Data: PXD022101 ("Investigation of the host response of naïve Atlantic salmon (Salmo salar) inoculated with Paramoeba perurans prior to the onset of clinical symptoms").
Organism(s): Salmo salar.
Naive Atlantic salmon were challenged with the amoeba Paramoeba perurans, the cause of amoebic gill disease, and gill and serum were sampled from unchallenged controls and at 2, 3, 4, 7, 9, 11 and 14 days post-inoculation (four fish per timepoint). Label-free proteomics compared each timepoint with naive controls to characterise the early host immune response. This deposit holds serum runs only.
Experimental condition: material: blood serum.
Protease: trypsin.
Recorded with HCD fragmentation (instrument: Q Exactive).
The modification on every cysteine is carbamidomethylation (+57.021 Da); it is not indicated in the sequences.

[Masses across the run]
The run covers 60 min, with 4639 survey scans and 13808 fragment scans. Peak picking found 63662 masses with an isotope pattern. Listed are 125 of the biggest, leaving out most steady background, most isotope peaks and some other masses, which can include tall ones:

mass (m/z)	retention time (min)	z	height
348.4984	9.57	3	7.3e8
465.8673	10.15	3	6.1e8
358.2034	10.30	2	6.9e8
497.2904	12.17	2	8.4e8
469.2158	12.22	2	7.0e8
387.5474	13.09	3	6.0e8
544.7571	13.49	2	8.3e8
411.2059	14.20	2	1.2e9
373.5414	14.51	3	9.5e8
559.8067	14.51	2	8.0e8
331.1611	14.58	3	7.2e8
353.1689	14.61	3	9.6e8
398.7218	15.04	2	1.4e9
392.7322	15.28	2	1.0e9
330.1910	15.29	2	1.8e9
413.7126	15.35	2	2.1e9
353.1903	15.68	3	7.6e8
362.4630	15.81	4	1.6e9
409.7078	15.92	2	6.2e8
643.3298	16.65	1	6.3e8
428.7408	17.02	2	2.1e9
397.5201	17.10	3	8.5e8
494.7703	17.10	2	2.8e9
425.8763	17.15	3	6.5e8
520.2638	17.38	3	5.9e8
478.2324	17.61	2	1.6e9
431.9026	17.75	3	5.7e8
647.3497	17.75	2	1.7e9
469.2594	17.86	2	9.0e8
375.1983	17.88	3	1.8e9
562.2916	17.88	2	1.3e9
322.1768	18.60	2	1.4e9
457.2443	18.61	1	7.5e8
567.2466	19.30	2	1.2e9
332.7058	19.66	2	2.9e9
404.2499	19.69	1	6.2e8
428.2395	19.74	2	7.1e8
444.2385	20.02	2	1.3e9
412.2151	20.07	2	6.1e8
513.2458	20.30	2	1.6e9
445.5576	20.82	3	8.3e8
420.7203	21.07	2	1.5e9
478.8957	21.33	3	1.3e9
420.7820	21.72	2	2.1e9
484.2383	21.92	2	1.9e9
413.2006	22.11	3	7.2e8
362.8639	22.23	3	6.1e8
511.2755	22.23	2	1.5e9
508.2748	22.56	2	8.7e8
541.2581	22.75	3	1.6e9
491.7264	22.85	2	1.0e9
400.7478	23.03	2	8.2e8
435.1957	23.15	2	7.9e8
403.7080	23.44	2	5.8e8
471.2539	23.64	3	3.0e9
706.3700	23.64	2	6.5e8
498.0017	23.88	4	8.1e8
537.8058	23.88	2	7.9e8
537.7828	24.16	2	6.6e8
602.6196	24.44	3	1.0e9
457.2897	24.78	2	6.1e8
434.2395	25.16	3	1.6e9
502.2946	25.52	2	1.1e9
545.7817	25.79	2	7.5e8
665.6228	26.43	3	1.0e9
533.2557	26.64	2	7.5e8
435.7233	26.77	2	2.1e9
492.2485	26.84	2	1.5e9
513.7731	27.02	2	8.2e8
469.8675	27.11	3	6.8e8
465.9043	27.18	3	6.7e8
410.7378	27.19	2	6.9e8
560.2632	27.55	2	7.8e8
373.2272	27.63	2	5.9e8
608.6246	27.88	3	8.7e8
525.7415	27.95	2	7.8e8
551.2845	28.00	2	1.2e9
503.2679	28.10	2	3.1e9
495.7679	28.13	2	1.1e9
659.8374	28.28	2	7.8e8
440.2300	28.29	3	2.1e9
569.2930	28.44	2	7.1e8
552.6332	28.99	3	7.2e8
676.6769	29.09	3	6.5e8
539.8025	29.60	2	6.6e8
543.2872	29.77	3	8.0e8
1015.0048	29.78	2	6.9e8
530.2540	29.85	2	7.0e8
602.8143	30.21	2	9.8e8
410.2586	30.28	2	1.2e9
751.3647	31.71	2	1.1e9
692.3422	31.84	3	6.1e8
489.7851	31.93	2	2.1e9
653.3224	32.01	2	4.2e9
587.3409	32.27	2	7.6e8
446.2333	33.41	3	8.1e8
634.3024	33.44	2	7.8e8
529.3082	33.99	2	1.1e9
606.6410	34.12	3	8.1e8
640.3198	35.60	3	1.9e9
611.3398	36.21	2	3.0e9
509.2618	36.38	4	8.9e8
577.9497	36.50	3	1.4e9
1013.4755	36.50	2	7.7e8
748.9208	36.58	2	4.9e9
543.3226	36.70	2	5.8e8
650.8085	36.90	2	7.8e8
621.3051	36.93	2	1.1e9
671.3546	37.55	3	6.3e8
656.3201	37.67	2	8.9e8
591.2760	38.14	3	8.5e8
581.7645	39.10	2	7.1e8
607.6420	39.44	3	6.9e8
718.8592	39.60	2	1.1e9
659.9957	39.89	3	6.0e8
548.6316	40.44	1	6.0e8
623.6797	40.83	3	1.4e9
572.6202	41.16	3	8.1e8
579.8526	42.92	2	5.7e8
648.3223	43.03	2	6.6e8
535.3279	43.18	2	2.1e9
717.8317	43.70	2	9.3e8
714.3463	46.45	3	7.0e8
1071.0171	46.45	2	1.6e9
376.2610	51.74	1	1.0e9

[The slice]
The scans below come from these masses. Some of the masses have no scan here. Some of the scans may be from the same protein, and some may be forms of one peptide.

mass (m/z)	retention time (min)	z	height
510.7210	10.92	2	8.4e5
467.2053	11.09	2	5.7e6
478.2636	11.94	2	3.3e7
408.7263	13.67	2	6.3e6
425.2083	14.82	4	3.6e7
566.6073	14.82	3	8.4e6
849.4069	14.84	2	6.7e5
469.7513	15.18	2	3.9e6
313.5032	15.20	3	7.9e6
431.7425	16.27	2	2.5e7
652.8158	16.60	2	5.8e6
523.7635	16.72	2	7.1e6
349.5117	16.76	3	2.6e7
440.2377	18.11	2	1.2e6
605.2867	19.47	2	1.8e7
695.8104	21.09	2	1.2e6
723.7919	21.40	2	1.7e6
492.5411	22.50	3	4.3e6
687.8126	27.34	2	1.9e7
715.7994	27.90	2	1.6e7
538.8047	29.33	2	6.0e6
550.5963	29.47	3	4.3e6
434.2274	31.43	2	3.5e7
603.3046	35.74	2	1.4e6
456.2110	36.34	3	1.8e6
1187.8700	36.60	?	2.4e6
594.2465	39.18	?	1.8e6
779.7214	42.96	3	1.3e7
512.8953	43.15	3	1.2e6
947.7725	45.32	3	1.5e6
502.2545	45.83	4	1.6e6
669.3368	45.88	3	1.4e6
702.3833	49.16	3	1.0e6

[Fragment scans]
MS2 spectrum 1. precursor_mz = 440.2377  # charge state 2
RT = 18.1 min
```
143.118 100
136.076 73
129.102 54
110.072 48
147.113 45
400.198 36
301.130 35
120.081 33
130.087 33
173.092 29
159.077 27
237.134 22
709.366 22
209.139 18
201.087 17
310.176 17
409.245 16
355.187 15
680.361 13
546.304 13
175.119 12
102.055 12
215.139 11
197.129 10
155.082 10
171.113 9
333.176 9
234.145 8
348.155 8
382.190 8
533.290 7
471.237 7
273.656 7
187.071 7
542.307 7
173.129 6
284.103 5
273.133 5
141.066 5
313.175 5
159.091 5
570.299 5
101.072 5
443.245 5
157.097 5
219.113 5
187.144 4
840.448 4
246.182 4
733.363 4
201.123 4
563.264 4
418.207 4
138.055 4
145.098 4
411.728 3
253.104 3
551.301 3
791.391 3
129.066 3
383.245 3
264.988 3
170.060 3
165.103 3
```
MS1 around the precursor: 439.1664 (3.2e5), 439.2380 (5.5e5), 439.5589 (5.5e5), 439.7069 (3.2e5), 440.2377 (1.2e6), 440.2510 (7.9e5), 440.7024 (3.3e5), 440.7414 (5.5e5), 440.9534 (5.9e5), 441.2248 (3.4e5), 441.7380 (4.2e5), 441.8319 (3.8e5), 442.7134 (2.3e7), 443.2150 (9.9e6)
Interpreted peaks: 147.113 -> y1 | 310.176 -> y2 | 409.245 -> y3 | 546.304 -> y4 | 273.656 -> y4++ | 709.366 -> y5 | 355.187 -> y5++ | 411.728 -> y6++ | 171.113 -> b2 | 471.237 -> b4 | 570.299 -> b5 | 733.363 -> b6 | 129.102 -> y1-H2O | 130.087 -> y1-NH3 | 143.118 -> a2 | 542.307 -> a5 | 209.139 -> internal HV-CO | 237.134 -> internal HV | 273.133 -> internal YH-CO | 301.130 -> internal YH | 400.198 -> internal YHV | 563.264 -> internal YHVY | 110.072 -> imm. H | 136.076 -> imm. Y
Matches:
#1 GLYHVYK, probability 99%
From: Venom factor isoform X1 (LOC106592053, A0ABM3DZ83)

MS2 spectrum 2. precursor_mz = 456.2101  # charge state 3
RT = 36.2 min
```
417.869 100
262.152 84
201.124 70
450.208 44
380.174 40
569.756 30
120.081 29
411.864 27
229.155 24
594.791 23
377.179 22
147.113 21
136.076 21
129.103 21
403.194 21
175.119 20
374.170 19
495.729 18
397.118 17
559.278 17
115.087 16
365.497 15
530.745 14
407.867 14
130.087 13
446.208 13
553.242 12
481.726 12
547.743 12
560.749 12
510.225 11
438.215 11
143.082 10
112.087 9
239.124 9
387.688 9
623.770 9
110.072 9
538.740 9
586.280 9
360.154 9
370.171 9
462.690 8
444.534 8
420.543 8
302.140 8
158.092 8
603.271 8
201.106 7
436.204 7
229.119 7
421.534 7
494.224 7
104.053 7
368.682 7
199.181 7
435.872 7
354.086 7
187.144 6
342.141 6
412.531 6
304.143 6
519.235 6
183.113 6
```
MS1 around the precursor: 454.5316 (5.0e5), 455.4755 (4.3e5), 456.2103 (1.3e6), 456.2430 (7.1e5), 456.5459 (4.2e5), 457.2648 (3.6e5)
Interpreted peaks: none
Matches: not identified

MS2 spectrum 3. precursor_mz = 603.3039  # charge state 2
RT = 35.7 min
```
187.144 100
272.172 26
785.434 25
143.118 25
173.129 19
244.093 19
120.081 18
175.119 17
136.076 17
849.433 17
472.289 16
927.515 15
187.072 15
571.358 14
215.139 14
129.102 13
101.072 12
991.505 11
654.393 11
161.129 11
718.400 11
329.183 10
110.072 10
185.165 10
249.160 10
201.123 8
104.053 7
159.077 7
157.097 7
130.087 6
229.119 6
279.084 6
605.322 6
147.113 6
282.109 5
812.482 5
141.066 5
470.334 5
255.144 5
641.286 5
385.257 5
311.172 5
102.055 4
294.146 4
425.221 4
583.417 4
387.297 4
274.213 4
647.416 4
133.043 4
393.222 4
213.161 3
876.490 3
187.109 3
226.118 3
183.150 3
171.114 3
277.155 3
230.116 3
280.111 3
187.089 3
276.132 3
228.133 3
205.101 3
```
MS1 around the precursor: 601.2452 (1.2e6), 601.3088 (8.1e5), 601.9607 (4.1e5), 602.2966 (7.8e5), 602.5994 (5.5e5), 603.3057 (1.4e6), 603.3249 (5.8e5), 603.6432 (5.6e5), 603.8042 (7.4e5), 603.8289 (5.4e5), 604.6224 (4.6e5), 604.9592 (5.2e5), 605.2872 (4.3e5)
Interpreted peaks: 175.119 -> y1 | 272.172 -> y2 | 385.257 -> y3 | 472.289 -> y4 | 571.358 -> y5 | 718.400 -> y6 | 849.433 -> y7 | 425.221 -> y7++ | 187.072 -> b2 | 244.093 -> b3 | 255.144 -> y2-NH3 | 654.393 -> y6-CH4SO | 785.434 -> y7-CH4SO | 393.222 -> y7-CH4SO++ | 159.077 -> a2 | 102.055 -> imm. E | 104.053 -> imm. M
Matches:
#1 GEGIMM[Oxidation]VSIPR, probability 95%
From: Venom factor isoform X1 (LOC106592053, A0ABM3DZ83)

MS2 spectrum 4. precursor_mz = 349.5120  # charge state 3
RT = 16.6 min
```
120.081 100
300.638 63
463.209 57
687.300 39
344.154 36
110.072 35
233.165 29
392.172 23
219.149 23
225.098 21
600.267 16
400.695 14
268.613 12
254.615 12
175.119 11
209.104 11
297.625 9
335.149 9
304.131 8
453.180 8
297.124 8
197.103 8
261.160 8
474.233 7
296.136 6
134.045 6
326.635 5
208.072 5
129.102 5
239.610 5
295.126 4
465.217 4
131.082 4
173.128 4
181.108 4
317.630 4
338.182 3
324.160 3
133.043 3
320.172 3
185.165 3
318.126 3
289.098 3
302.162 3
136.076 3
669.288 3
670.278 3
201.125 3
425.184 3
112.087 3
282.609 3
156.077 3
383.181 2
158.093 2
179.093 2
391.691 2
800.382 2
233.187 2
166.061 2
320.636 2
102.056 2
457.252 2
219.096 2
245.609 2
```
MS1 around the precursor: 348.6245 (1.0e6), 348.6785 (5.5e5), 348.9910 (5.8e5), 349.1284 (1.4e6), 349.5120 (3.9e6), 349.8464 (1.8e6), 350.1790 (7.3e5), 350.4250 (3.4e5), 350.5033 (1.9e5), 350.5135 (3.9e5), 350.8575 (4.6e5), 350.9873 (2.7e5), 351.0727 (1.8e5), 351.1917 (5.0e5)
Interpreted peaks: 175.119 -> y1 | 335.149 -> y2 | 392.172 -> y3 | 463.209 -> y4 | 600.267 -> y5 | 300.638 -> y5++ | 687.300 -> y6 | 344.154 -> y6++ | 800.382 -> y7 | 400.695 -> y7++ | 474.233 -> y8++ | 158.093 -> y1-NH3 | 318.126 -> y2-NH3 | 669.288 -> y6-H2O | 670.278 -> y6-NH3 | 391.691 -> y7-H2O++ | 219.149 -> a2 | 173.128 -> internal LS-CO | 181.108 -> internal HA-CO | 197.103 -> internal SH-CO | 201.125 -> internal LS | 209.104 -> internal HA | 225.098 -> internal SH | 233.165 -> internal FL-CO | 261.160 -> internal FL | 289.098 -> internal AGC | 296.136 -> internal SHA | 320.172 -> internal LSH-H2O | 338.182 -> internal LSH | 110.072 -> imm. H | 112.087 -> imm. R-NH3 | 120.081 -> imm. F | 133.043 -> imm. C(cam)
Matches:
#1 VFLSHAGCR, probability 99%
From: Venom factor isoform X1 (LOC106592053, A0ABM3DZ83)

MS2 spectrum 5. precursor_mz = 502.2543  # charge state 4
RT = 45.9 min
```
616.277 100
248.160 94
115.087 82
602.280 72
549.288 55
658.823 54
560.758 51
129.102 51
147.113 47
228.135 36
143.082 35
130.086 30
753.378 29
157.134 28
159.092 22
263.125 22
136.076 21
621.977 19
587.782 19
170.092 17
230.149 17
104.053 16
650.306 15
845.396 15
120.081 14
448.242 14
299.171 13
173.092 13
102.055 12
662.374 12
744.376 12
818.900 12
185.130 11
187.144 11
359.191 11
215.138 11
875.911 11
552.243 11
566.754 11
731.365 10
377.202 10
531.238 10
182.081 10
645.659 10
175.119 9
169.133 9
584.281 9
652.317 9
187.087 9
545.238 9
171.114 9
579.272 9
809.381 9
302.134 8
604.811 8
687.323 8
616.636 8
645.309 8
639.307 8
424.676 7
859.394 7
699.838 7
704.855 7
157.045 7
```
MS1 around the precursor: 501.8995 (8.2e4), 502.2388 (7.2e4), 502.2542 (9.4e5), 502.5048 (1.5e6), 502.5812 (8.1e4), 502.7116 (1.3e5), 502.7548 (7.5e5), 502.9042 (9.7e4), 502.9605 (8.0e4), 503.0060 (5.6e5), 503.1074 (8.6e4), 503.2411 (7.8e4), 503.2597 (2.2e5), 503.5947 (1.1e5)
Interpreted peaks: 147.113 -> y1 | 248.160 -> y2 | 377.202 -> y3 | 448.242 -> y4 | 549.288 -> y5 | 662.374 -> y6 | 704.855 -> y13++ | 753.378 -> y14++ | 818.900 -> y15++ | 875.911 -> y16++ | 143.082 -> b2 | 129.102 -> y1-H2O | 130.086 -> y1-NH3 | 230.149 -> y2-H2O | 359.191 -> y3-H2O | 744.376 -> y14-H2O++ | 652.317 -> b7-NH3 | 115.087 -> a2 | 299.171 -> internal AIN | 302.134 -> internal TAE | 102.055 -> imm. E | 104.053 -> imm. M
Matches:
#1 AAINMPAELGPQIITAETK and a calcium ion in place of two protons (+37.947 Da), position not fixed by the fragments, probability 90%
From: Venom factor isoform X1 (LOC106592053, A0ABM3DZ83)

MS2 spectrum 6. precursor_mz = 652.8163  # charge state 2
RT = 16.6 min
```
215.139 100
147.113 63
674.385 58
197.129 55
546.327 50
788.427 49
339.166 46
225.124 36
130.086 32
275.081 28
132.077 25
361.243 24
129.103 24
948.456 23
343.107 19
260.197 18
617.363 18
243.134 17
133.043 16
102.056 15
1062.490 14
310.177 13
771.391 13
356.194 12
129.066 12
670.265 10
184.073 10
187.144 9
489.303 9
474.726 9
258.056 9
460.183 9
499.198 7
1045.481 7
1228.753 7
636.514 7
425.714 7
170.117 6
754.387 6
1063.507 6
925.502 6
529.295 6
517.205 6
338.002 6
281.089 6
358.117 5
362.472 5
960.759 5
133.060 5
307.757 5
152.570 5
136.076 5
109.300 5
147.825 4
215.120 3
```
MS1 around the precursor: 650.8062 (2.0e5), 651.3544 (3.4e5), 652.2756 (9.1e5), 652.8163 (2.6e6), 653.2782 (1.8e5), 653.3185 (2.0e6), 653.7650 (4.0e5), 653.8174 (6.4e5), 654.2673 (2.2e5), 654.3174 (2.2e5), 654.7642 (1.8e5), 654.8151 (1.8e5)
Interpreted peaks: 147.113 -> y1 | 260.197 -> y2 | 361.243 -> y3 | 489.303 -> y4 | 546.327 -> y5 | 617.363 -> y6 | 674.385 -> y7 | 788.427 -> y8 | 948.456 -> y9 | 474.726 -> y9++ | 1062.490 -> y10 | 243.134 -> b2 | 517.205 -> b4 | 129.103 -> y1-H2O | 130.086 -> y1-NH3 | 529.295 -> y5-NH3 | 771.391 -> y8-NH3 | 1045.481 -> y10-NH3 | 225.124 -> b2-H2O | 339.166 -> b3-H2O | 499.198 -> b4-H2O | 670.265 -> b6-H2O | 102.056 -> a1 | 215.139 -> a2 | 129.066 -> internal GA | 275.081 -> internal NC | 133.043 -> imm. C(cam)
Matches:
#1 ELNCNGAGQTIK, probability 99%
From: Venom factor isoform X1 (LOC106592053, A0ABM3DZ83)

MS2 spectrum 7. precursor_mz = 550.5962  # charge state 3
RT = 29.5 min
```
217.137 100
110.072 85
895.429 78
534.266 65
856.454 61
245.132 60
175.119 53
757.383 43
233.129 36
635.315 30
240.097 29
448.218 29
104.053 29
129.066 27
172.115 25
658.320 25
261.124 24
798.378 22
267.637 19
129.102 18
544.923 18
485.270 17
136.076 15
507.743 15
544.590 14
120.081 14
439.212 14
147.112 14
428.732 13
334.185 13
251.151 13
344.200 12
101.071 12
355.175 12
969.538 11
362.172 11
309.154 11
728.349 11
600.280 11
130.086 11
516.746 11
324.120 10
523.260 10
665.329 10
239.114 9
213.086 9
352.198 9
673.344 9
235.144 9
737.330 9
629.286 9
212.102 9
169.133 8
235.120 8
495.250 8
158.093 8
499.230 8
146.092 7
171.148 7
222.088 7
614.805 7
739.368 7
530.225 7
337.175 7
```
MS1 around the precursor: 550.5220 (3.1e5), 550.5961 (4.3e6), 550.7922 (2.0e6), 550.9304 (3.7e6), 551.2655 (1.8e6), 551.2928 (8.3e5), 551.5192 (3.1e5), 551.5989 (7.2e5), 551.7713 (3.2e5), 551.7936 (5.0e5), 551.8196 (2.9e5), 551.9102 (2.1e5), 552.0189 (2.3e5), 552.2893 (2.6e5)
Interpreted peaks: 175.119 -> y1 | 534.266 -> y4 | 267.637 -> y4++ | 635.315 -> y5 | 798.378 -> y6 | 895.429 -> y7 | 448.218 -> y7++ | 516.746 -> y8++ | 158.093 -> y1-NH3 | 309.154 -> y5-H2O++ | 439.212 -> y7-H2O++ | 507.743 -> y8-H2O++ | 614.805 -> y10-H2O++ | 239.114 -> b2-H2O | 240.097 -> b2-NH3 | 600.280 -> b5-H2O | 499.230 -> b8-H2O++ | 101.071 -> a1 | 544.590 -> precursor-H2O+++ | 544.923 -> precursor-NH3+++ | 233.129 -> internal PY-CO | 235.120 -> internal HP | 251.151 -> internal LH | 261.124 -> internal PY | 334.185 -> internal TLH-H2O | 352.198 -> internal TLH | 362.172 -> internal M[Oxidation]TL | 104.053 -> imm. M | 110.072 -> imm. H | 120.081 -> imm. F | 136.076 -> imm. Y
Matches:
#1 QQM[Oxidation]TLHPYTPFDR, probability 99%
From: Venom factor isoform X1 (LOC106592053, A0ABM3DZ83)

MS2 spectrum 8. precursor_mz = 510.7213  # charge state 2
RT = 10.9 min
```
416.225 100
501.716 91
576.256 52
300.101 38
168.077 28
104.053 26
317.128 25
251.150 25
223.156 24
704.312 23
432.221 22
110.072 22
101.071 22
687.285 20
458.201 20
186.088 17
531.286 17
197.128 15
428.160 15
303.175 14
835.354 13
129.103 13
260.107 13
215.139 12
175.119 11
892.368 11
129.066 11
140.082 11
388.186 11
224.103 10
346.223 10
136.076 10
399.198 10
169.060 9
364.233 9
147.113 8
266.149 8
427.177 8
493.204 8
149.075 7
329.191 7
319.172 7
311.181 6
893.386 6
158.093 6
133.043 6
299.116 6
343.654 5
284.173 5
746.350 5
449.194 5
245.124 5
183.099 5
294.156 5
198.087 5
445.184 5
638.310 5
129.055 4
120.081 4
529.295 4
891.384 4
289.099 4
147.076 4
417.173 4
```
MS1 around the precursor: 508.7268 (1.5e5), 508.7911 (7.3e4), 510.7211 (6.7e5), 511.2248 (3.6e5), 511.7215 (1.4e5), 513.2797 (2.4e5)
Interpreted peaks: 319.172 -> y3 | 416.225 -> y4 | 576.256 -> y5 | 704.312 -> y6 | 835.354 -> y7 | 892.368 -> y8 | 186.088 -> b2 | 317.128 -> b3 | 445.184 -> b4 | 458.201 -> b8++ | 245.124 -> y2-NH3 | 399.198 -> y4-NH3 | 687.285 -> y6-NH3 | 343.654 -> y6-H2O++ | 168.077 -> b2-H2O | 169.060 -> b2-NH3 | 299.116 -> b3-H2O | 300.101 -> b3-NH3 | 427.177 -> b4-H2O | 428.160 -> b4-NH3 | 449.194 -> b8-H2O++ | 101.071 -> a1 | 158.093 -> a2 | 501.716 -> precursor-H2O++ | 260.107 -> internal MQ | 311.181 -> internal PGR | 104.053 -> imm. M | 133.043 -> imm. C(cam)
Matches:
#1 QGMQCPGRS, probability 99%
From: Venom factor isoform X1 (LOC106592053, A0ABM3DZ83)

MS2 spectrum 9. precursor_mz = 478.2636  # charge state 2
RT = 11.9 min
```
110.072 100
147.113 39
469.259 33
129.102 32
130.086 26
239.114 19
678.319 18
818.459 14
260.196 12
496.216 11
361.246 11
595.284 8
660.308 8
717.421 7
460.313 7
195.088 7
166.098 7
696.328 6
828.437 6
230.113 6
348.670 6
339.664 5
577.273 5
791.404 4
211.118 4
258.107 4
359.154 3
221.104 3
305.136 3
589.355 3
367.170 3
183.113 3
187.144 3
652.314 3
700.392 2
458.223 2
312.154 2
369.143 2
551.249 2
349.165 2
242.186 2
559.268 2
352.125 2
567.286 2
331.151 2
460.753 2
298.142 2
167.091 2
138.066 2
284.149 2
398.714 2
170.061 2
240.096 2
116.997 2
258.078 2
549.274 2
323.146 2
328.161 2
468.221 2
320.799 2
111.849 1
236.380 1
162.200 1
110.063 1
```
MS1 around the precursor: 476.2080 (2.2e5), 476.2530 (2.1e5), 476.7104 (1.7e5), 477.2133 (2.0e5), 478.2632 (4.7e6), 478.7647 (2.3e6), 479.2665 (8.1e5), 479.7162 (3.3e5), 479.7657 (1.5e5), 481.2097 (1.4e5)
Interpreted peaks: 147.113 -> y1 | 260.196 -> y2 | 361.246 -> y3 | 460.313 -> y4 | 589.355 -> y5 | 717.421 -> y6 | 818.459 -> y7 | 239.114 -> b2 | 367.170 -> b3 | 496.216 -> b4 | 595.284 -> b5 | 298.142 -> b5++ | 696.328 -> b6 | 348.670 -> b6++ | 129.102 -> y1-H2O | 130.086 -> y1-NH3 | 242.186 -> y2-H2O | 700.392 -> y6-NH3 | 221.104 -> b2-H2O | 349.165 -> b3-H2O | 240.096 -> b4-NH3++ | 577.273 -> b5-H2O | 678.319 -> b6-H2O | 339.664 -> b6-H2O++ | 791.404 -> b7-H2O | 211.118 -> a2 | 468.221 -> a4 | 567.286 -> a5 | 469.259 -> precursor-H2O++ | 230.113 -> internal TQ | 258.107 -> internal QE | 359.154 -> internal TQE | 458.223 -> internal TQEV | 110.072 -> imm. H
Matches:
#1 HTQEVTLK, probability 99%
From: Venom factor isoform X1 (LOC106592053, A0ABM3DZ83)

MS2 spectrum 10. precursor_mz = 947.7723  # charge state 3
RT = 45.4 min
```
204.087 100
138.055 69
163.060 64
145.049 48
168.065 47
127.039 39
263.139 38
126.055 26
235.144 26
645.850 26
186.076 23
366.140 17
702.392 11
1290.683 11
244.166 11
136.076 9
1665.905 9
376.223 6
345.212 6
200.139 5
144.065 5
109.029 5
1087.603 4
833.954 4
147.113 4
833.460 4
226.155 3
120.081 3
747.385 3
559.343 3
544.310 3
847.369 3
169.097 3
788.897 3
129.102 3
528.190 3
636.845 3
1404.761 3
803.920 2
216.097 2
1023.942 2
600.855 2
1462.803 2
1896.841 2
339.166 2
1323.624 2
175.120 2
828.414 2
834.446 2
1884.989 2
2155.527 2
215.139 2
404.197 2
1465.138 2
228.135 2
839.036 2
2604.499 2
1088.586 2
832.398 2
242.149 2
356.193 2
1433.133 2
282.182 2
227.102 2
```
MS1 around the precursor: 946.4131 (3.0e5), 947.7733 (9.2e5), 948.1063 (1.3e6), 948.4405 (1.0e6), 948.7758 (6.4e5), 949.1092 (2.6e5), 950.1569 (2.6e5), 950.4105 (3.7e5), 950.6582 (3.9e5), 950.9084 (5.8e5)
Interpreted peaks: none
Matches: unidentified

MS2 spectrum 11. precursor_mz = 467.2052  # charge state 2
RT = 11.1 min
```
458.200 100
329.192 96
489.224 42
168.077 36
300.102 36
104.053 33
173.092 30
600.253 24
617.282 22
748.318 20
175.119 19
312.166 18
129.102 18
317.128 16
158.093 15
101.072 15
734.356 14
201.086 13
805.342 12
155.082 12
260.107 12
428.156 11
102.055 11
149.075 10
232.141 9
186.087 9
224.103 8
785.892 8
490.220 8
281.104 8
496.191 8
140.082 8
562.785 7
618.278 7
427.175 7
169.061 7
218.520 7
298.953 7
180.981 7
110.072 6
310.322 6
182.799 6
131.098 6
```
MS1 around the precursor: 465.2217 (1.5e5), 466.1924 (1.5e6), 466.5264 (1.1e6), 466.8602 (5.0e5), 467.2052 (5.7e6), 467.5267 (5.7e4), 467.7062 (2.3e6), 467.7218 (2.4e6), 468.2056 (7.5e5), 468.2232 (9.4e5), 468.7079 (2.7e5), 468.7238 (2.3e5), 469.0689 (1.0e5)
Relative to scan 8, the neutral mass is about 87.03 Da lighter. The peaks in common include scan 8's b2 and b3. Moved by the same mass: that scan's y3 to 232.141 (y2 here), y4 to 329.192 (y3 here), y5 to 489.224 (y4 here), y6 to 617.282 (y5 here), y7 to 748.318 (y6 here).
Interpreted peaks: 175.119 -> y1 | 232.141 -> y2 | 329.192 -> y3 | 489.224 -> y4 | 617.282 -> y5 | 748.318 -> y6 | 805.342 -> y7 | 186.087 -> b2 | 317.128 -> b3 | 312.166 -> y3-NH3 | 600.253 -> y5-NH3 | 168.077 -> b2-H2O | 169.061 -> b2-NH3 | 300.102 -> b3-NH3 | 427.175 -> b4-H2O | 428.156 -> b4-NH3 | 101.072 -> a1 | 158.093 -> a2 | 458.200 -> precursor-H2O++ | 155.082 -> internal PG | 260.107 -> internal MQ | 104.053 -> imm. M
Matches:
#1 QGMQCPGR, probability 99%
From: Venom factor isoform X1 (LOC106592053, A0ABM3DZ83)

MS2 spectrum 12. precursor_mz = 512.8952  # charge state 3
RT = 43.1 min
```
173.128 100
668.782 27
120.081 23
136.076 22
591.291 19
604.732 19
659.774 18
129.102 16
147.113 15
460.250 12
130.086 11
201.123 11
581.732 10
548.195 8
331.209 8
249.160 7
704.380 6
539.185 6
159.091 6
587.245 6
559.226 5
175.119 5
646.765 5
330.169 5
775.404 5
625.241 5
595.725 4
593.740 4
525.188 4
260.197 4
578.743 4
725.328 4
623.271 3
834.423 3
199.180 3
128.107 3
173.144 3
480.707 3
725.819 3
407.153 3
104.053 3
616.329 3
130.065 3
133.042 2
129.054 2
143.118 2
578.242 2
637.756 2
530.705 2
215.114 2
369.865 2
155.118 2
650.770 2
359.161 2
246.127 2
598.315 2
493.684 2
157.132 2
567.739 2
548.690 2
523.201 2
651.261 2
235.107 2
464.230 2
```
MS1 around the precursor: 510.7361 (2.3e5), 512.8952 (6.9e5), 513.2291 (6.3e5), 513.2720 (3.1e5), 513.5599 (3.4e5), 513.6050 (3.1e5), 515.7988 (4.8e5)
Interpreted peaks: 147.113 -> y1 | 260.197 -> y2 | 530.705 -> y8++ | 587.245 -> y9++ | 668.782 -> y10++ | 725.328 -> y11++ | 201.123 -> b2 | 129.102 -> y1-H2O | 130.086 -> y1-NH3 | 578.242 -> y9-H2O++ | 659.774 -> y10-H2O++ | 173.128 -> a2 | 133.042 -> imm. C(cam) | 136.076 -> imm. Y | 159.091 -> imm. W
Matches:
#1 SLYITEGWECIK with a calcium ion in place of two protons (+37.947 Da) (unlocalised), probability 90%
From: Venom factor isoform X1 (LOC106592053, A0ABM3DZ83)

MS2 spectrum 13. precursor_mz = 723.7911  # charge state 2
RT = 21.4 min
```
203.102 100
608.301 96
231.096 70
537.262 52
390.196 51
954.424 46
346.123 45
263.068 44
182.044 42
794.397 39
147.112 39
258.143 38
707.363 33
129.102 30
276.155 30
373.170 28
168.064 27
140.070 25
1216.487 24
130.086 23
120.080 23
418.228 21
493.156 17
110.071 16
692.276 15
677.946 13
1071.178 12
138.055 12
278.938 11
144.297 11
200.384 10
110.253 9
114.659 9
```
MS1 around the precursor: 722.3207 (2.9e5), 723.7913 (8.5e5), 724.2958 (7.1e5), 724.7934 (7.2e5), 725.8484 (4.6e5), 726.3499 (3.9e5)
Interpreted peaks: 147.112 -> y1 | 276.155 -> y2 | 390.196 -> y3 | 537.262 -> y4 | 608.301 -> y5 | 707.363 -> y6 | 794.397 -> y7 | 954.424 -> y8 | 1216.487 -> y10 | 231.096 -> b2 | 346.123 -> b3 | 493.156 -> b4 | 129.102 -> y1-H2O | 130.086 -> y1-NH3 | 258.143 -> y2-H2O | 373.170 -> y3-NH3 | 203.102 -> a2 | 263.068 -> internal DM[Oxidation] | 120.080 -> imm. F
Matches:
#1 TEDM[Oxidation]CSVAFNEK, probability 90%
From: Venom factor isoform X1 (LOC106592053, A0ABM3DZ83)

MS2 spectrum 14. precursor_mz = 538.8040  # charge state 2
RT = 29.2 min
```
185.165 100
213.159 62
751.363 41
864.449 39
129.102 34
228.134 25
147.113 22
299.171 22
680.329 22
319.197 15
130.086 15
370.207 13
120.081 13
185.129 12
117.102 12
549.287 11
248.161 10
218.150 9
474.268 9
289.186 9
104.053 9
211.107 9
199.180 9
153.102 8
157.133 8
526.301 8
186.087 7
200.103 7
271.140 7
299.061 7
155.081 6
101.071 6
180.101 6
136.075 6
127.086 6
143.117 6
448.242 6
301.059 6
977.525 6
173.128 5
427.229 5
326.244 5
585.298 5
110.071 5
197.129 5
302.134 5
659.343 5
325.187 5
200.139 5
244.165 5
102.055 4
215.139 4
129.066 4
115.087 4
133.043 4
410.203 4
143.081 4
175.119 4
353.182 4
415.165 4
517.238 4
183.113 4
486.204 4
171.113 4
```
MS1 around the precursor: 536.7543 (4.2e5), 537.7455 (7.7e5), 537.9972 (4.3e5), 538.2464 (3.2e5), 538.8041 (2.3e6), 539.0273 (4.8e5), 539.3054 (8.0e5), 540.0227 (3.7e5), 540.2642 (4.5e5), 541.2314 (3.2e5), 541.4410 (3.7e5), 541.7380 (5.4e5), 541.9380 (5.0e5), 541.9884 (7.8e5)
Interpreted peaks: 147.113 -> y1 | 248.161 -> y2 | 319.197 -> y3 | 448.242 -> y4 | 549.287 -> y5 | 680.329 -> y6 | 751.363 -> y7 | 864.449 -> y8 | 977.525 -> y9 | 213.159 -> b2 | 326.244 -> b3 | 129.102 -> y1-H2O | 130.086 -> y1-NH3 | 185.165 -> a2 | 157.133 -> internal IA-CO | 185.129 -> internal IA | 302.134 -> internal TEA | 102.055 -> imm. E | 104.053 -> imm. M
Matches:
#1 VLIAMTEATK, probability 99%
From: Venom factor isoform X1 (LOC106592053, A0ABM3DZ83)

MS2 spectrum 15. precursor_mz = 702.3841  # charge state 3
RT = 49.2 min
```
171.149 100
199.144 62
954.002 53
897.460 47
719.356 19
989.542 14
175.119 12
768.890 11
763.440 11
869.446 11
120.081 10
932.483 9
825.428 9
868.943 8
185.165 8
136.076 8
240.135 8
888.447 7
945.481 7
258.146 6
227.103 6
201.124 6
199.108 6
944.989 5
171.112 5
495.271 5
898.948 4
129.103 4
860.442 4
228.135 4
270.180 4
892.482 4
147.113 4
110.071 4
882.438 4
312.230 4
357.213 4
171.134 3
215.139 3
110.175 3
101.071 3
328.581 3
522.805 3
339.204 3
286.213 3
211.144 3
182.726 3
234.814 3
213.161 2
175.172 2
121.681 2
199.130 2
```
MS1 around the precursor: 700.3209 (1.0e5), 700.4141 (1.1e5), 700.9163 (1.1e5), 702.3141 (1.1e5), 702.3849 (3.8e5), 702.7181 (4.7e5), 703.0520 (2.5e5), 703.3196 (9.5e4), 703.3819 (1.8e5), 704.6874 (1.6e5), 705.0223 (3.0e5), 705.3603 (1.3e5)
Interpreted peaks: none
Matches: no peptide assigned

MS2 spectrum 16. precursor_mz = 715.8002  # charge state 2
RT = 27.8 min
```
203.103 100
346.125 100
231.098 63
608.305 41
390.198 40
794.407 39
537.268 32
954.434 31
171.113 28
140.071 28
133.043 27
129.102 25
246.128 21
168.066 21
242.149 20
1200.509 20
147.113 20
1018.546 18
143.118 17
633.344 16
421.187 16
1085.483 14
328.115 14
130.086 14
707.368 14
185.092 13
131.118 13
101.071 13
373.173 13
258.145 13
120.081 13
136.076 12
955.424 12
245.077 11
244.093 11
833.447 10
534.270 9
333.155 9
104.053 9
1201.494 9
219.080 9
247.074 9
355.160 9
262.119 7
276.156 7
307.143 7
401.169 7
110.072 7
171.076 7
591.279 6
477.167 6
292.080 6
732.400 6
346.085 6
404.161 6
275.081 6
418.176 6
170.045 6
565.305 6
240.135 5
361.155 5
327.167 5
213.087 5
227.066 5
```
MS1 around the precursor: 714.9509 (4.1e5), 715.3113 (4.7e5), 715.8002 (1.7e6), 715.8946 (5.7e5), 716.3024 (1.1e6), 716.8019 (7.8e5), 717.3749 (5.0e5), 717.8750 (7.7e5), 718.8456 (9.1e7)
Compared with scan 13, the neutral mass is about 15.98 Da lighter. Shared peaks include that scan's y1, y2, y3, y4, y5, y6, y7 and y8. Shifted by that mass: that scan's b4 to 477.167, y10 to 1200.509.
Interpreted peaks: 147.113 -> y1 | 276.156 -> y2 | 390.198 -> y3 | 537.268 -> y4 | 608.305 -> y5 | 707.368 -> y6 | 794.407 -> y7 | 954.434 -> y8 | 1085.483 -> y9 | 1200.509 -> y10 | 231.098 -> b2 | 346.125 -> b3 | 477.167 -> b4 | 129.102 -> y1-H2O | 130.086 -> y1-NH3 | 258.145 -> y2-H2O | 373.173 -> y3-NH3 | 591.279 -> y5-NH3 | 213.087 -> b2-H2O | 328.115 -> b3-H2O | 203.103 -> a2 | 143.118 -> internal VA-CO | 171.113 -> internal VA | 219.080 -> internal DM-CO | 227.066 -> internal ED-H2O | 244.093 -> internal NE | 245.077 -> internal ED | 247.074 -> internal DM | 262.119 -> internal FN | 292.080 -> internal MC | 333.155 -> internal AFN | 418.176 -> internal CSVA | 104.053 -> imm. M | 120.081 -> imm. F | 133.043 -> imm. C(cam)
Matches:
#1 TEDMCSVAFNEK, probability 99%
From: Venom factor isoform X1 (LOC106592053, A0ABM3DZ83)

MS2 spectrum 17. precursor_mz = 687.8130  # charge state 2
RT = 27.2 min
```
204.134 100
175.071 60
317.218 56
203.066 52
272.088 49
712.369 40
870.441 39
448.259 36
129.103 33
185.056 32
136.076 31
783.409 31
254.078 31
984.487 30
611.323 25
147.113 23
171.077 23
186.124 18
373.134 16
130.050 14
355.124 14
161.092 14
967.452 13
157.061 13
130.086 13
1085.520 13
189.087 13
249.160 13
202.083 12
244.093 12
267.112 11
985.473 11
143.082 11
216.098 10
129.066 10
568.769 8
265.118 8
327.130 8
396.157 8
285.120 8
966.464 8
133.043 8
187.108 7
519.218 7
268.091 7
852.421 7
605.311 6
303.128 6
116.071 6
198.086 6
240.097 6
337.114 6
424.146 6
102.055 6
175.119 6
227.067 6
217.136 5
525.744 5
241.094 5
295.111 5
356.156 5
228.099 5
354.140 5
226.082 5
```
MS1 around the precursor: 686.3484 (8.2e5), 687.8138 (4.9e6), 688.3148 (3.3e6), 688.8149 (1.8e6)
Interpreted peaks: 147.113 -> y1 | 204.134 -> y2 | 317.218 -> y3 | 448.259 -> y4 | 611.323 -> y5 | 712.369 -> y6 | 783.409 -> y7 | 870.441 -> y8 | 984.487 -> y9 | 203.066 -> b2 | 129.103 -> y1-H2O | 130.086 -> y1-NH3 | 186.124 -> y2-H2O | 187.108 -> y2-NH3 | 852.421 -> y8-H2O | 966.464 -> y9-H2O | 967.452 -> y9-NH3 | 185.056 -> b2-H2O | 272.088 -> b3-H2O | 373.134 -> b4-H2O | 175.071 -> a2 | 161.092 -> internal ST-CO | 171.077 -> internal ST-H2O | 189.087 -> internal ST | 198.086 -> internal TN-H2O | 202.083 -> internal NS | 216.098 -> internal TN | 265.118 -> internal TY | 285.120 -> internal STN-H2O | 295.111 -> internal YM | 303.128 -> internal STN | 396.157 -> internal TYM | 136.076 -> imm. Y
Matches:
#1 DSSTNSATYMLGK, probability 99%
From: Venom factor isoform X1 (LOC106592053, A0ABM3DZ83)

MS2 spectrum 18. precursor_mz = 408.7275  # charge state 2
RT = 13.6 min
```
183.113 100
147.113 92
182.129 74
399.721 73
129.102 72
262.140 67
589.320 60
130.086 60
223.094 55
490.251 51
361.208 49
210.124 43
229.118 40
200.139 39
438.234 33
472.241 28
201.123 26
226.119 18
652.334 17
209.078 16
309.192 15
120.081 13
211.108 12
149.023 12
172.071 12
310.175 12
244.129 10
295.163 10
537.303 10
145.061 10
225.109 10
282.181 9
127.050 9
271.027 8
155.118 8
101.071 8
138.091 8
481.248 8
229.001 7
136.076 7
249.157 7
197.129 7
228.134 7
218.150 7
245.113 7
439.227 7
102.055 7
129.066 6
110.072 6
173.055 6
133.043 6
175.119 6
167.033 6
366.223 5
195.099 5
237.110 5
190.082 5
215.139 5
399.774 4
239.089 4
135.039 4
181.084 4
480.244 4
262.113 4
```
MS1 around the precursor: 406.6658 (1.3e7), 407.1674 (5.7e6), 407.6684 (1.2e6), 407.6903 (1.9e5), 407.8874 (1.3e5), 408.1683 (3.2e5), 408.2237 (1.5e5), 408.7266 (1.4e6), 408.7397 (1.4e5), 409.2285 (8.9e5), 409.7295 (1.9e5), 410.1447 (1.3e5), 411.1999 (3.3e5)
Interpreted peaks: 147.113 -> y1 | 262.140 -> y2 | 361.208 -> y3 | 490.251 -> y4 | 589.320 -> y5 | 295.163 -> y5++ | 228.134 -> b2 | 129.102 -> y1-H2O | 130.086 -> y1-NH3 | 244.129 -> y2-H2O | 245.113 -> y2-NH3 | 472.241 -> y4-H2O | 210.124 -> b2-H2O | 211.108 -> b2-NH3 | 309.192 -> b3-H2O | 310.175 -> b3-NH3 | 438.234 -> b4-H2O | 537.303 -> b5-H2O | 652.334 -> b6-H2O | 101.071 -> a1 | 200.139 -> a2 | 399.721 -> precursor-H2O++ | 201.123 -> internal VE-CO | 229.118 -> internal VE | 102.055 -> imm. E
Matches:
#1 QVVEVDK, probability 99%
From: Venom factor isoform X1 (LOC106592053, A0ABM3DZ83)

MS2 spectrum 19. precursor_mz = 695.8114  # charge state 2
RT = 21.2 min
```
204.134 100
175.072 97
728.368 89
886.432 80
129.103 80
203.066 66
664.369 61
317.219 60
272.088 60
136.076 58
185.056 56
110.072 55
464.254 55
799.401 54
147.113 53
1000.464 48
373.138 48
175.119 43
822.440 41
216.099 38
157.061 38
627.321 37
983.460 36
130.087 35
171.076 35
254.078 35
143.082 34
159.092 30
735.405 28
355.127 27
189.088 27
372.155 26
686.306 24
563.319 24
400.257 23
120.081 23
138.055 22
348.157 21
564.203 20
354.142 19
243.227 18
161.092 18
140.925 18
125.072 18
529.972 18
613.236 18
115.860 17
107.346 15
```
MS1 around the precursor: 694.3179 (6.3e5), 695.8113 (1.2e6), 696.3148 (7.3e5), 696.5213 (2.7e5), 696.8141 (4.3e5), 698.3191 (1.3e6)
Relative to scan 17, this peptide measures about 16.00 Da heavier. Recurring here: scan 17's b2, y1, y2 and y3. Shifted by that mass: that scan's y4 to 464.254, y5 to 627.321, y6 to 728.368, y7 to 799.401, y8 to 886.432.
Interpreted peaks: 147.113 -> y1 | 204.134 -> y2 | 317.219 -> y3 | 464.254 -> y4 | 627.321 -> y5 | 728.368 -> y6 | 799.401 -> y7 | 886.432 -> y8 | 1000.464 -> y9 | 203.066 -> b2 | 129.103 -> y1-H2O | 130.087 -> y1-NH3 | 400.257 -> y4-CH4SO | 563.319 -> y5-CH4SO | 664.369 -> y6-CH4SO | 735.405 -> y7-CH4SO | 822.440 -> y8-CH4SO | 983.460 -> y9-NH3 | 185.056 -> b2-H2O | 272.088 -> b3-H2O | 373.138 -> b4-H2O | 175.072 -> a2 | 161.092 -> internal ST-CO | 171.076 -> internal ST-H2O | 189.088 -> internal ST | 216.099 -> internal TN | 136.076 -> imm. Y
Matches:
#1 DSSTNSATYM[Oxidation]LGK, probability 99%
From: Venom factor isoform X1 (LOC106592053, A0ABM3DZ83)

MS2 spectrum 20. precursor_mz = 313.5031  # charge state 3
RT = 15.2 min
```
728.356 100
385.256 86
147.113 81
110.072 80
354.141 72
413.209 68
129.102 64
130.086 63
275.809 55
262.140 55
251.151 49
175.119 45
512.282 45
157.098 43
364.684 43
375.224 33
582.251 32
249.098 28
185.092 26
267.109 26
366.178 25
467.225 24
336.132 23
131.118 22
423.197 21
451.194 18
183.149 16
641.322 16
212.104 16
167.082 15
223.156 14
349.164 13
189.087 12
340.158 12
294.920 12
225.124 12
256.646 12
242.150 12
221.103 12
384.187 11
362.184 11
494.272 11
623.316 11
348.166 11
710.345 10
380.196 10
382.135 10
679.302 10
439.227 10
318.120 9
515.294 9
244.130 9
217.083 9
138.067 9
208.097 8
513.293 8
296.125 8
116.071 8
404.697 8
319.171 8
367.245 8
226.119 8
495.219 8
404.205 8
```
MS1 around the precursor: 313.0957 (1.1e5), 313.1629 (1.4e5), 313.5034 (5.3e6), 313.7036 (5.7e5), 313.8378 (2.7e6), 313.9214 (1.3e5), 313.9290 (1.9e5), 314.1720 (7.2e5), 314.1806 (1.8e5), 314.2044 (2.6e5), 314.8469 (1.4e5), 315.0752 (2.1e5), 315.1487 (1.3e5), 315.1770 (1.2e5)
Interpreted peaks: 147.113 -> y1 | 262.140 -> y2 | 375.224 -> y3 | 512.282 -> y4 | 256.646 -> y4++ | 641.322 -> y5 | 728.356 -> y6 | 364.684 -> y6++ | 413.209 -> y7++ | 275.809 -> y7+++ | 129.102 -> y1-H2O | 130.086 -> y1-NH3 | 244.130 -> y2-H2O | 494.272 -> y4-H2O | 623.316 -> y5-H2O | 710.345 -> y6-H2O | 404.205 -> y7-H2O++ | 404.697 -> y7-NH3++ | 183.149 -> a2 | 157.098 -> internal PS-CO | 167.082 -> internal PS-H2O | 185.092 -> internal PS | 189.087 -> internal SE-CO | 217.083 -> internal SE | 223.156 -> internal HL-CO | 249.098 -> internal EH-H2O | 251.151 -> internal HL | 267.109 -> internal EH | 336.132 -> internal SEH-H2O | 354.141 -> internal SEH | 362.184 -> internal EHL-H2O | 366.178 -> internal HLD | 380.196 -> internal EHL | 451.194 -> internal PSEH | 467.225 -> internal SEHL | 495.219 -> internal EHLD | 679.302 -> internal PSEHLD | 110.072 -> imm. H
Matches:
#1 LPSEHLDK, probability 99%
From: Venom factor isoform X1 (LOC106592053, A0ABM3DZ83)

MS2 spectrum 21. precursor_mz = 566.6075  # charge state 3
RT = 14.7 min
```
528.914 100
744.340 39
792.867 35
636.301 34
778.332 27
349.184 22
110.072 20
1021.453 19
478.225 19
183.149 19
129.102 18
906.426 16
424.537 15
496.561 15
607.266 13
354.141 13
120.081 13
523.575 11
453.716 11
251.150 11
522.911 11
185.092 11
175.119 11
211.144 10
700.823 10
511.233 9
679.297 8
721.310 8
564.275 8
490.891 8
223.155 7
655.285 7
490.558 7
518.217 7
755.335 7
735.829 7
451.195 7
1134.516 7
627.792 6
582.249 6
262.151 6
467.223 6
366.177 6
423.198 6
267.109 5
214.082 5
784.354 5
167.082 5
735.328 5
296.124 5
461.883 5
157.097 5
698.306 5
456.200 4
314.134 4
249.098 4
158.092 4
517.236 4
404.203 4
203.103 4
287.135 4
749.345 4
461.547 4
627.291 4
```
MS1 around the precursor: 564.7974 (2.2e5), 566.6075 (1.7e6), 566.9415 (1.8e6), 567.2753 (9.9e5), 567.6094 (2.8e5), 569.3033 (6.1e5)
Relative to scan 20, the neutral mass is about 759.31 Da heavier. Moved by the same mass, divided by the ion's charge: scan 20's y1 to 906.426 (y8 here), y2 to 1021.453 (y9 here), y4++ to 636.301 (y11++ here), y6++ to 744.340 (y13++ here), y7++ to 792.867 (y14++ here).
Interpreted peaks: 175.119 -> y1 | 262.151 -> y2 | 349.184 -> y3 | 478.225 -> y4 | 607.266 -> y5 | 721.310 -> y6 | 778.332 -> y7 | 906.426 -> y8 | 453.716 -> y8++ | 1021.453 -> y9 | 511.233 -> y9++ | 636.301 -> y11++ | 700.823 -> y12++ | 744.340 -> y13++ | 496.561 -> y13+++ | 792.867 -> y14++ | 528.914 -> y14+++ | 211.144 -> b2 | 564.275 -> b5 | 158.092 -> y1-NH3 | 627.291 -> y11-H2O++ | 627.792 -> y11-NH3++ | 735.328 -> y13-H2O++ | 735.829 -> y13-NH3++ | 784.354 -> y14-NH3++ | 183.149 -> a2 | 157.097 -> internal PS-CO | 167.082 -> internal PS-H2O | 185.092 -> internal PS | 223.155 -> internal HL-CO | 249.098 -> internal EH-H2O | 251.150 -> internal HL | 267.109 -> internal EH | 296.124 -> internal PSE-H2O | 314.134 -> internal PSE | 354.141 -> internal SEH | 366.177 -> internal HLD | 451.195 -> internal PSEH | 467.223 -> internal SEHL | 110.072 -> imm. H
Matches:
#1 LPSEHLDKGNEESSR, probability 99%
From: Venom factor isoform X1 (LOC106592053, A0ABM3DZ83)

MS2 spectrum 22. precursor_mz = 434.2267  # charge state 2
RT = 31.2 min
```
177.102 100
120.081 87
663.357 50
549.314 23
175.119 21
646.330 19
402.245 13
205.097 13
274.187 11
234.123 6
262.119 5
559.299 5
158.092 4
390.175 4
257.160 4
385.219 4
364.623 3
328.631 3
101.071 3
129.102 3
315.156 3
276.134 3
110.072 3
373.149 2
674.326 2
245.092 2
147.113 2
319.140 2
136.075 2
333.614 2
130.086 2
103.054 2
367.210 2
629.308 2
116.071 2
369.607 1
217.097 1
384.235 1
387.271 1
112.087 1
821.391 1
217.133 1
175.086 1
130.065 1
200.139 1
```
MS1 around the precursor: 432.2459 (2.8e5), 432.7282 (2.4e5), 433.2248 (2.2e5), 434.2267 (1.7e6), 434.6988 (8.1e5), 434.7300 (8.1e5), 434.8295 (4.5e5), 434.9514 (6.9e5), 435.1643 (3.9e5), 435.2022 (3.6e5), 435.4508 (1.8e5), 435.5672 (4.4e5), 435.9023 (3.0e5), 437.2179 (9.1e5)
Interpreted peaks: 175.119 -> y1 | 274.187 -> y2 | 402.245 -> y3 | 549.314 -> y4 | 663.357 -> y5 | 205.097 -> b2 | 319.140 -> b3 | 158.092 -> y1-NH3 | 257.160 -> y2-NH3 | 384.235 -> y3-H2O | 385.219 -> y3-NH3 | 646.330 -> y5-NH3 | 177.102 -> a2 | 234.123 -> internal FN-CO | 262.119 -> internal FN | 276.134 -> internal FQ | 390.175 -> internal NFQ | 101.071 -> imm. Q | 112.087 -> imm. R-NH3 | 120.081 -> imm. F
Matches:
#1 GFNFQVR, probability 99%
From: Venom factor isoform X1 (LOC106592053, A0ABM3DZ83)

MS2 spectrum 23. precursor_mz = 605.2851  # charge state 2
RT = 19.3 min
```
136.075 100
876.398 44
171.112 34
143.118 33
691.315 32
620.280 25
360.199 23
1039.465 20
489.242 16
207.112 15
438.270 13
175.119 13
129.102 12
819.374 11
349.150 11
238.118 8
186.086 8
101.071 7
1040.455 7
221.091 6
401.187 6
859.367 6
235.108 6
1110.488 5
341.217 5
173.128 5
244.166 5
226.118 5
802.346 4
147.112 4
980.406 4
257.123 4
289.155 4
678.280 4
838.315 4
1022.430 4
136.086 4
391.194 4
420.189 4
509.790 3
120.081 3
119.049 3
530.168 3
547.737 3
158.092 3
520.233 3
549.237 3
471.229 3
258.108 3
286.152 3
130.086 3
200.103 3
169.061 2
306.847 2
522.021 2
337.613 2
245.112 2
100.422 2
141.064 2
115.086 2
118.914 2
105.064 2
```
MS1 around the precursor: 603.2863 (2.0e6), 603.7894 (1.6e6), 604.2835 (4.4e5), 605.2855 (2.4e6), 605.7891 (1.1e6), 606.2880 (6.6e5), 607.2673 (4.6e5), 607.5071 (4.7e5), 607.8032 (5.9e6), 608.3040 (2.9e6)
Interpreted peaks: 175.119 -> y1 | 360.199 -> y3 | 489.242 -> y4 | 620.280 -> y5 | 691.315 -> y6 | 819.374 -> y7 | 876.398 -> y8 | 1039.465 -> y9 | 520.233 -> y9++ | 1110.488 -> y10 | 171.112 -> b2 | 391.194 -> b4 | 158.092 -> y1-NH3 | 286.152 -> y2-NH3 | 471.229 -> y4-H2O | 802.346 -> y7-NH3 | 401.187 -> y7-H2O++ | 859.367 -> y8-NH3 | 1022.430 -> y9-NH3 | 143.118 -> a2 | 186.086 -> internal GQ | 200.103 -> internal QA | 207.112 -> internal AY-CO | 221.091 -> internal YG | 235.108 -> internal AY | 257.123 -> internal GQA | 349.150 -> internal YGQ | 420.189 -> internal AYGQ | 101.071 -> imm. Q | 136.075 -> imm. Y
Matches:
#1 VAYGQAMEGQR, probability 99%
From: Venom factor isoform X1 (LOC106592053, A0ABM3DZ83)

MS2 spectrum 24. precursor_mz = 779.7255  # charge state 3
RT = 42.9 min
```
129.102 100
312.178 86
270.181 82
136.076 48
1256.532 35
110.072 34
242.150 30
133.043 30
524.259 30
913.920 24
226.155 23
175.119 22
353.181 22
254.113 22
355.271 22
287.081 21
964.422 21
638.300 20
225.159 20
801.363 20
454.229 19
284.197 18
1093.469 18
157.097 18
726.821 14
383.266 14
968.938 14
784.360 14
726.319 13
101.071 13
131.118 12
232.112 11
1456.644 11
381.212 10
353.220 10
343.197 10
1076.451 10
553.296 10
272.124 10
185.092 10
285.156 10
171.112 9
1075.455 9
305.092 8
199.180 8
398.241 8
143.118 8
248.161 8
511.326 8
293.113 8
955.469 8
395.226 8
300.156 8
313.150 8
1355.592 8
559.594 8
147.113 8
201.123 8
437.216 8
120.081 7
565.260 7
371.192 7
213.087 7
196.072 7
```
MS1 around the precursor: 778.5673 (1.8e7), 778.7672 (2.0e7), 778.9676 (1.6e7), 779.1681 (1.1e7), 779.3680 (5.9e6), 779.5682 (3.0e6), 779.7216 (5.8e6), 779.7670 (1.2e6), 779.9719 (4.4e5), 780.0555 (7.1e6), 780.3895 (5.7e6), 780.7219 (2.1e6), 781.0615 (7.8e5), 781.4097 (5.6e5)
Interpreted peaks: 175.119 -> y1 | 312.178 -> y2 | 524.259 -> y4 | 638.300 -> y5 | 801.363 -> y6 | 964.422 -> y7 | 1093.469 -> y8 | 1256.532 -> y9 | 1355.592 -> y10 | 1456.644 -> y11 | 913.920 -> y15++ | 157.097 -> b2 | 270.181 -> b3 | 383.266 -> b4 | 511.326 -> b5 | 1075.455 -> y8-H2O | 1076.451 -> y8-NH3 | 968.938 -> y16-H2O++ | 129.102 -> a2 | 355.271 -> a4 | 143.118 -> internal GL-CO | 171.112 -> internal GL | 185.092 -> internal PS | 201.123 -> internal VT | 213.087 -> internal PD | 242.150 -> internal LQ | 254.113 -> internal PSS-H2O | 272.124 -> internal PSS | 284.197 -> internal GLL | 293.113 -> internal YE | 313.150 -> internal QPS | 371.192 -> internal PSSV | 101.071 -> imm. Q | 110.072 -> imm. H | 136.076 -> imm. Y
Matches:
#1 VGLLQPSSVTVYEYYNPDHR, probability 90%
From: Venom factor isoform X1 (LOC106592053, A0ABM3DZ83)

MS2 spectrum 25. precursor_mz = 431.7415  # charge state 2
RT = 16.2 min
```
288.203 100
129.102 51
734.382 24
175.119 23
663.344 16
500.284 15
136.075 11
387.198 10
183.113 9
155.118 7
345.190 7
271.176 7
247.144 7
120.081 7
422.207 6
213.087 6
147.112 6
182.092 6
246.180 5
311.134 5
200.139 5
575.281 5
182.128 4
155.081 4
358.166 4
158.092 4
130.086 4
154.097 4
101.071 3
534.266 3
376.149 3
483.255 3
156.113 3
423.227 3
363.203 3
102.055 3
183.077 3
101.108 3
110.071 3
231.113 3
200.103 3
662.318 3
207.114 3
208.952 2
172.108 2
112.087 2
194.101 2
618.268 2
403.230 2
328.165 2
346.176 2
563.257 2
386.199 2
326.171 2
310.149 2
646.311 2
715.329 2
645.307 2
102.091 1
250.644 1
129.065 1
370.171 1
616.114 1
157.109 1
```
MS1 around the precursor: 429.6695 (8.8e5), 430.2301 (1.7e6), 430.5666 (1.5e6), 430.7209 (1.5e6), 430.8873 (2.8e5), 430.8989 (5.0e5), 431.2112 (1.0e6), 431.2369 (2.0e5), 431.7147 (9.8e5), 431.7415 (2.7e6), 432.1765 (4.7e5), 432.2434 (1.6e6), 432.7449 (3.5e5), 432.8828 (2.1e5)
Interpreted peaks: 175.119 -> y1 | 288.203 -> y2 | 403.230 -> y3 | 500.284 -> y4 | 250.644 -> y4++ | 663.344 -> y5 | 734.382 -> y6 | 200.139 -> b2 | 363.203 -> b3 | 575.281 -> b5 | 157.109 -> y1-H2O | 158.092 -> y1-NH3 | 271.176 -> y2-NH3 | 386.199 -> y3-NH3 | 483.255 -> y4-NH3 | 182.128 -> b2-H2O | 183.113 -> b2-NH3 | 345.190 -> b3-H2O | 346.176 -> b3-NH3 | 101.108 -> a1 | 423.227 -> precursor-NH3++ | 213.087 -> internal PD | 326.171 -> internal PDL | 376.149 -> internal YPD | 112.087 -> imm. R-NH3 | 136.075 -> imm. Y
Matches:
#1 KAYPDLR, probability 99%
From: Venom factor isoform X1 (LOC106592053, A0ABM3DZ83)

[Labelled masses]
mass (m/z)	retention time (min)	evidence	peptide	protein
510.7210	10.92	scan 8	QGMQCPGRS	Venom factor isoform X1 (A0ABM3DZ83)
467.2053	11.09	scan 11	QGMQCPGR	Venom factor isoform X1 (A0ABM3DZ83)
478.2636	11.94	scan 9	HTQEVTLK	Venom factor isoform X1 (A0ABM3DZ83)
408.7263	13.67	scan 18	QVVEVDK	Venom factor isoform X1 (A0ABM3DZ83)
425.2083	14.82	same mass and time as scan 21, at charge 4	LPSEHLDKGNEESSR	Venom factor isoform X1 (A0ABM3DZ83)
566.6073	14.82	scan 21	LPSEHLDKGNEESSR	Venom factor isoform X1 (A0ABM3DZ83)
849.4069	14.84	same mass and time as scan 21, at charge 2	LPSEHLDKGNEESSR	Venom factor isoform X1 (A0ABM3DZ83)
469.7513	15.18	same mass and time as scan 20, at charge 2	LPSEHLDK	Venom factor isoform X1 (A0ABM3DZ83)
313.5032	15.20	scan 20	LPSEHLDK	Venom factor isoform X1 (A0ABM3DZ83)
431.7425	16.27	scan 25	KAYPDLR	Venom factor isoform X1 (A0ABM3DZ83)
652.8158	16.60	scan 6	ELNCNGAGQTIK	Venom factor isoform X1 (A0ABM3DZ83)
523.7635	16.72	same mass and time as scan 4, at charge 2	VFLSHAGCR	Venom factor isoform X1 (A0ABM3DZ83)
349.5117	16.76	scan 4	VFLSHAGCR	Venom factor isoform X1 (A0ABM3DZ83)
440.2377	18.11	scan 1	GLYHVYK	Venom factor isoform X1 (A0ABM3DZ83)
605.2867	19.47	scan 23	VAYGQAMEGQR	Venom factor isoform X1 (A0ABM3DZ83)
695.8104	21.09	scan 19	DSSTNSATYM[Oxidation]LGK	Venom factor isoform X1 (A0ABM3DZ83)
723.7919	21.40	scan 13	TEDM[Oxidation]CSVAFNEK	Venom factor isoform X1 (A0ABM3DZ83)
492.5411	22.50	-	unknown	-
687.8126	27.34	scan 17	DSSTNSATYMLGK	Venom factor isoform X1 (A0ABM3DZ83)
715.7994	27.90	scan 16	TEDMCSVAFNEK	Venom factor isoform X1 (A0ABM3DZ83)
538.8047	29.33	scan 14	VLIAMTEATK	Venom factor isoform X1 (A0ABM3DZ83)
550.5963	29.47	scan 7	QQM[Oxidation]TLHPYTPFDR	Venom factor isoform X1 (A0ABM3DZ83)
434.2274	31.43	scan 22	GFNFQVR	Venom factor isoform X1 (A0ABM3DZ83)
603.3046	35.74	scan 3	GEGIMM[Oxidation]VSIPR	Venom factor isoform X1 (A0ABM3DZ83)
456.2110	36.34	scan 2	unknown	-
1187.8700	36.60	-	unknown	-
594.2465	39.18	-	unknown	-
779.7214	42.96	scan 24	VGLLQPSSVTVYEYYNPDHR	Venom factor isoform X1 (A0ABM3DZ83)
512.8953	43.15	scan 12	SLYITEGWECIK plus a calcium ion in place of two protons (+37.947 Da), site not determined	Venom factor isoform X1 (A0ABM3DZ83)
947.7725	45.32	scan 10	unknown	-
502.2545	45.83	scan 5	AAINMPAELGPQIITAETK, carrying a calcium ion in place of two protons (+37.947 Da) at an undetermined site	Venom factor isoform X1 (A0ABM3DZ83)
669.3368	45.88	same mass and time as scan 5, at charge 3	AAINMPAELGPQIITAETK and a calcium ion in place of two protons (+37.947 Da), position not fixed by the fragments	Venom factor isoform X1 (A0ABM3DZ83)
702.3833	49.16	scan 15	unknown	-

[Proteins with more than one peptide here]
- Scans 1, 3, 4, 5, 6, 7, 8, 9, 11, 12, 13, 14, 16, 17, 18, 19, 20, 21, 22, 23, 24 and 25: 20 peptides of Venom factor isoform X1 (LOC106592053, A0ABM3DZ83). These scans cover residues 132-146, 350-356, 446-464, 476-488, 618-624, 695-703, 748-759, 820-841, 972-991, 1060-1066, 1248-1257, 1260-1271, 1575-1594, 1646-1652, 1689-1697 and 1721-1733 of its 1774 residues.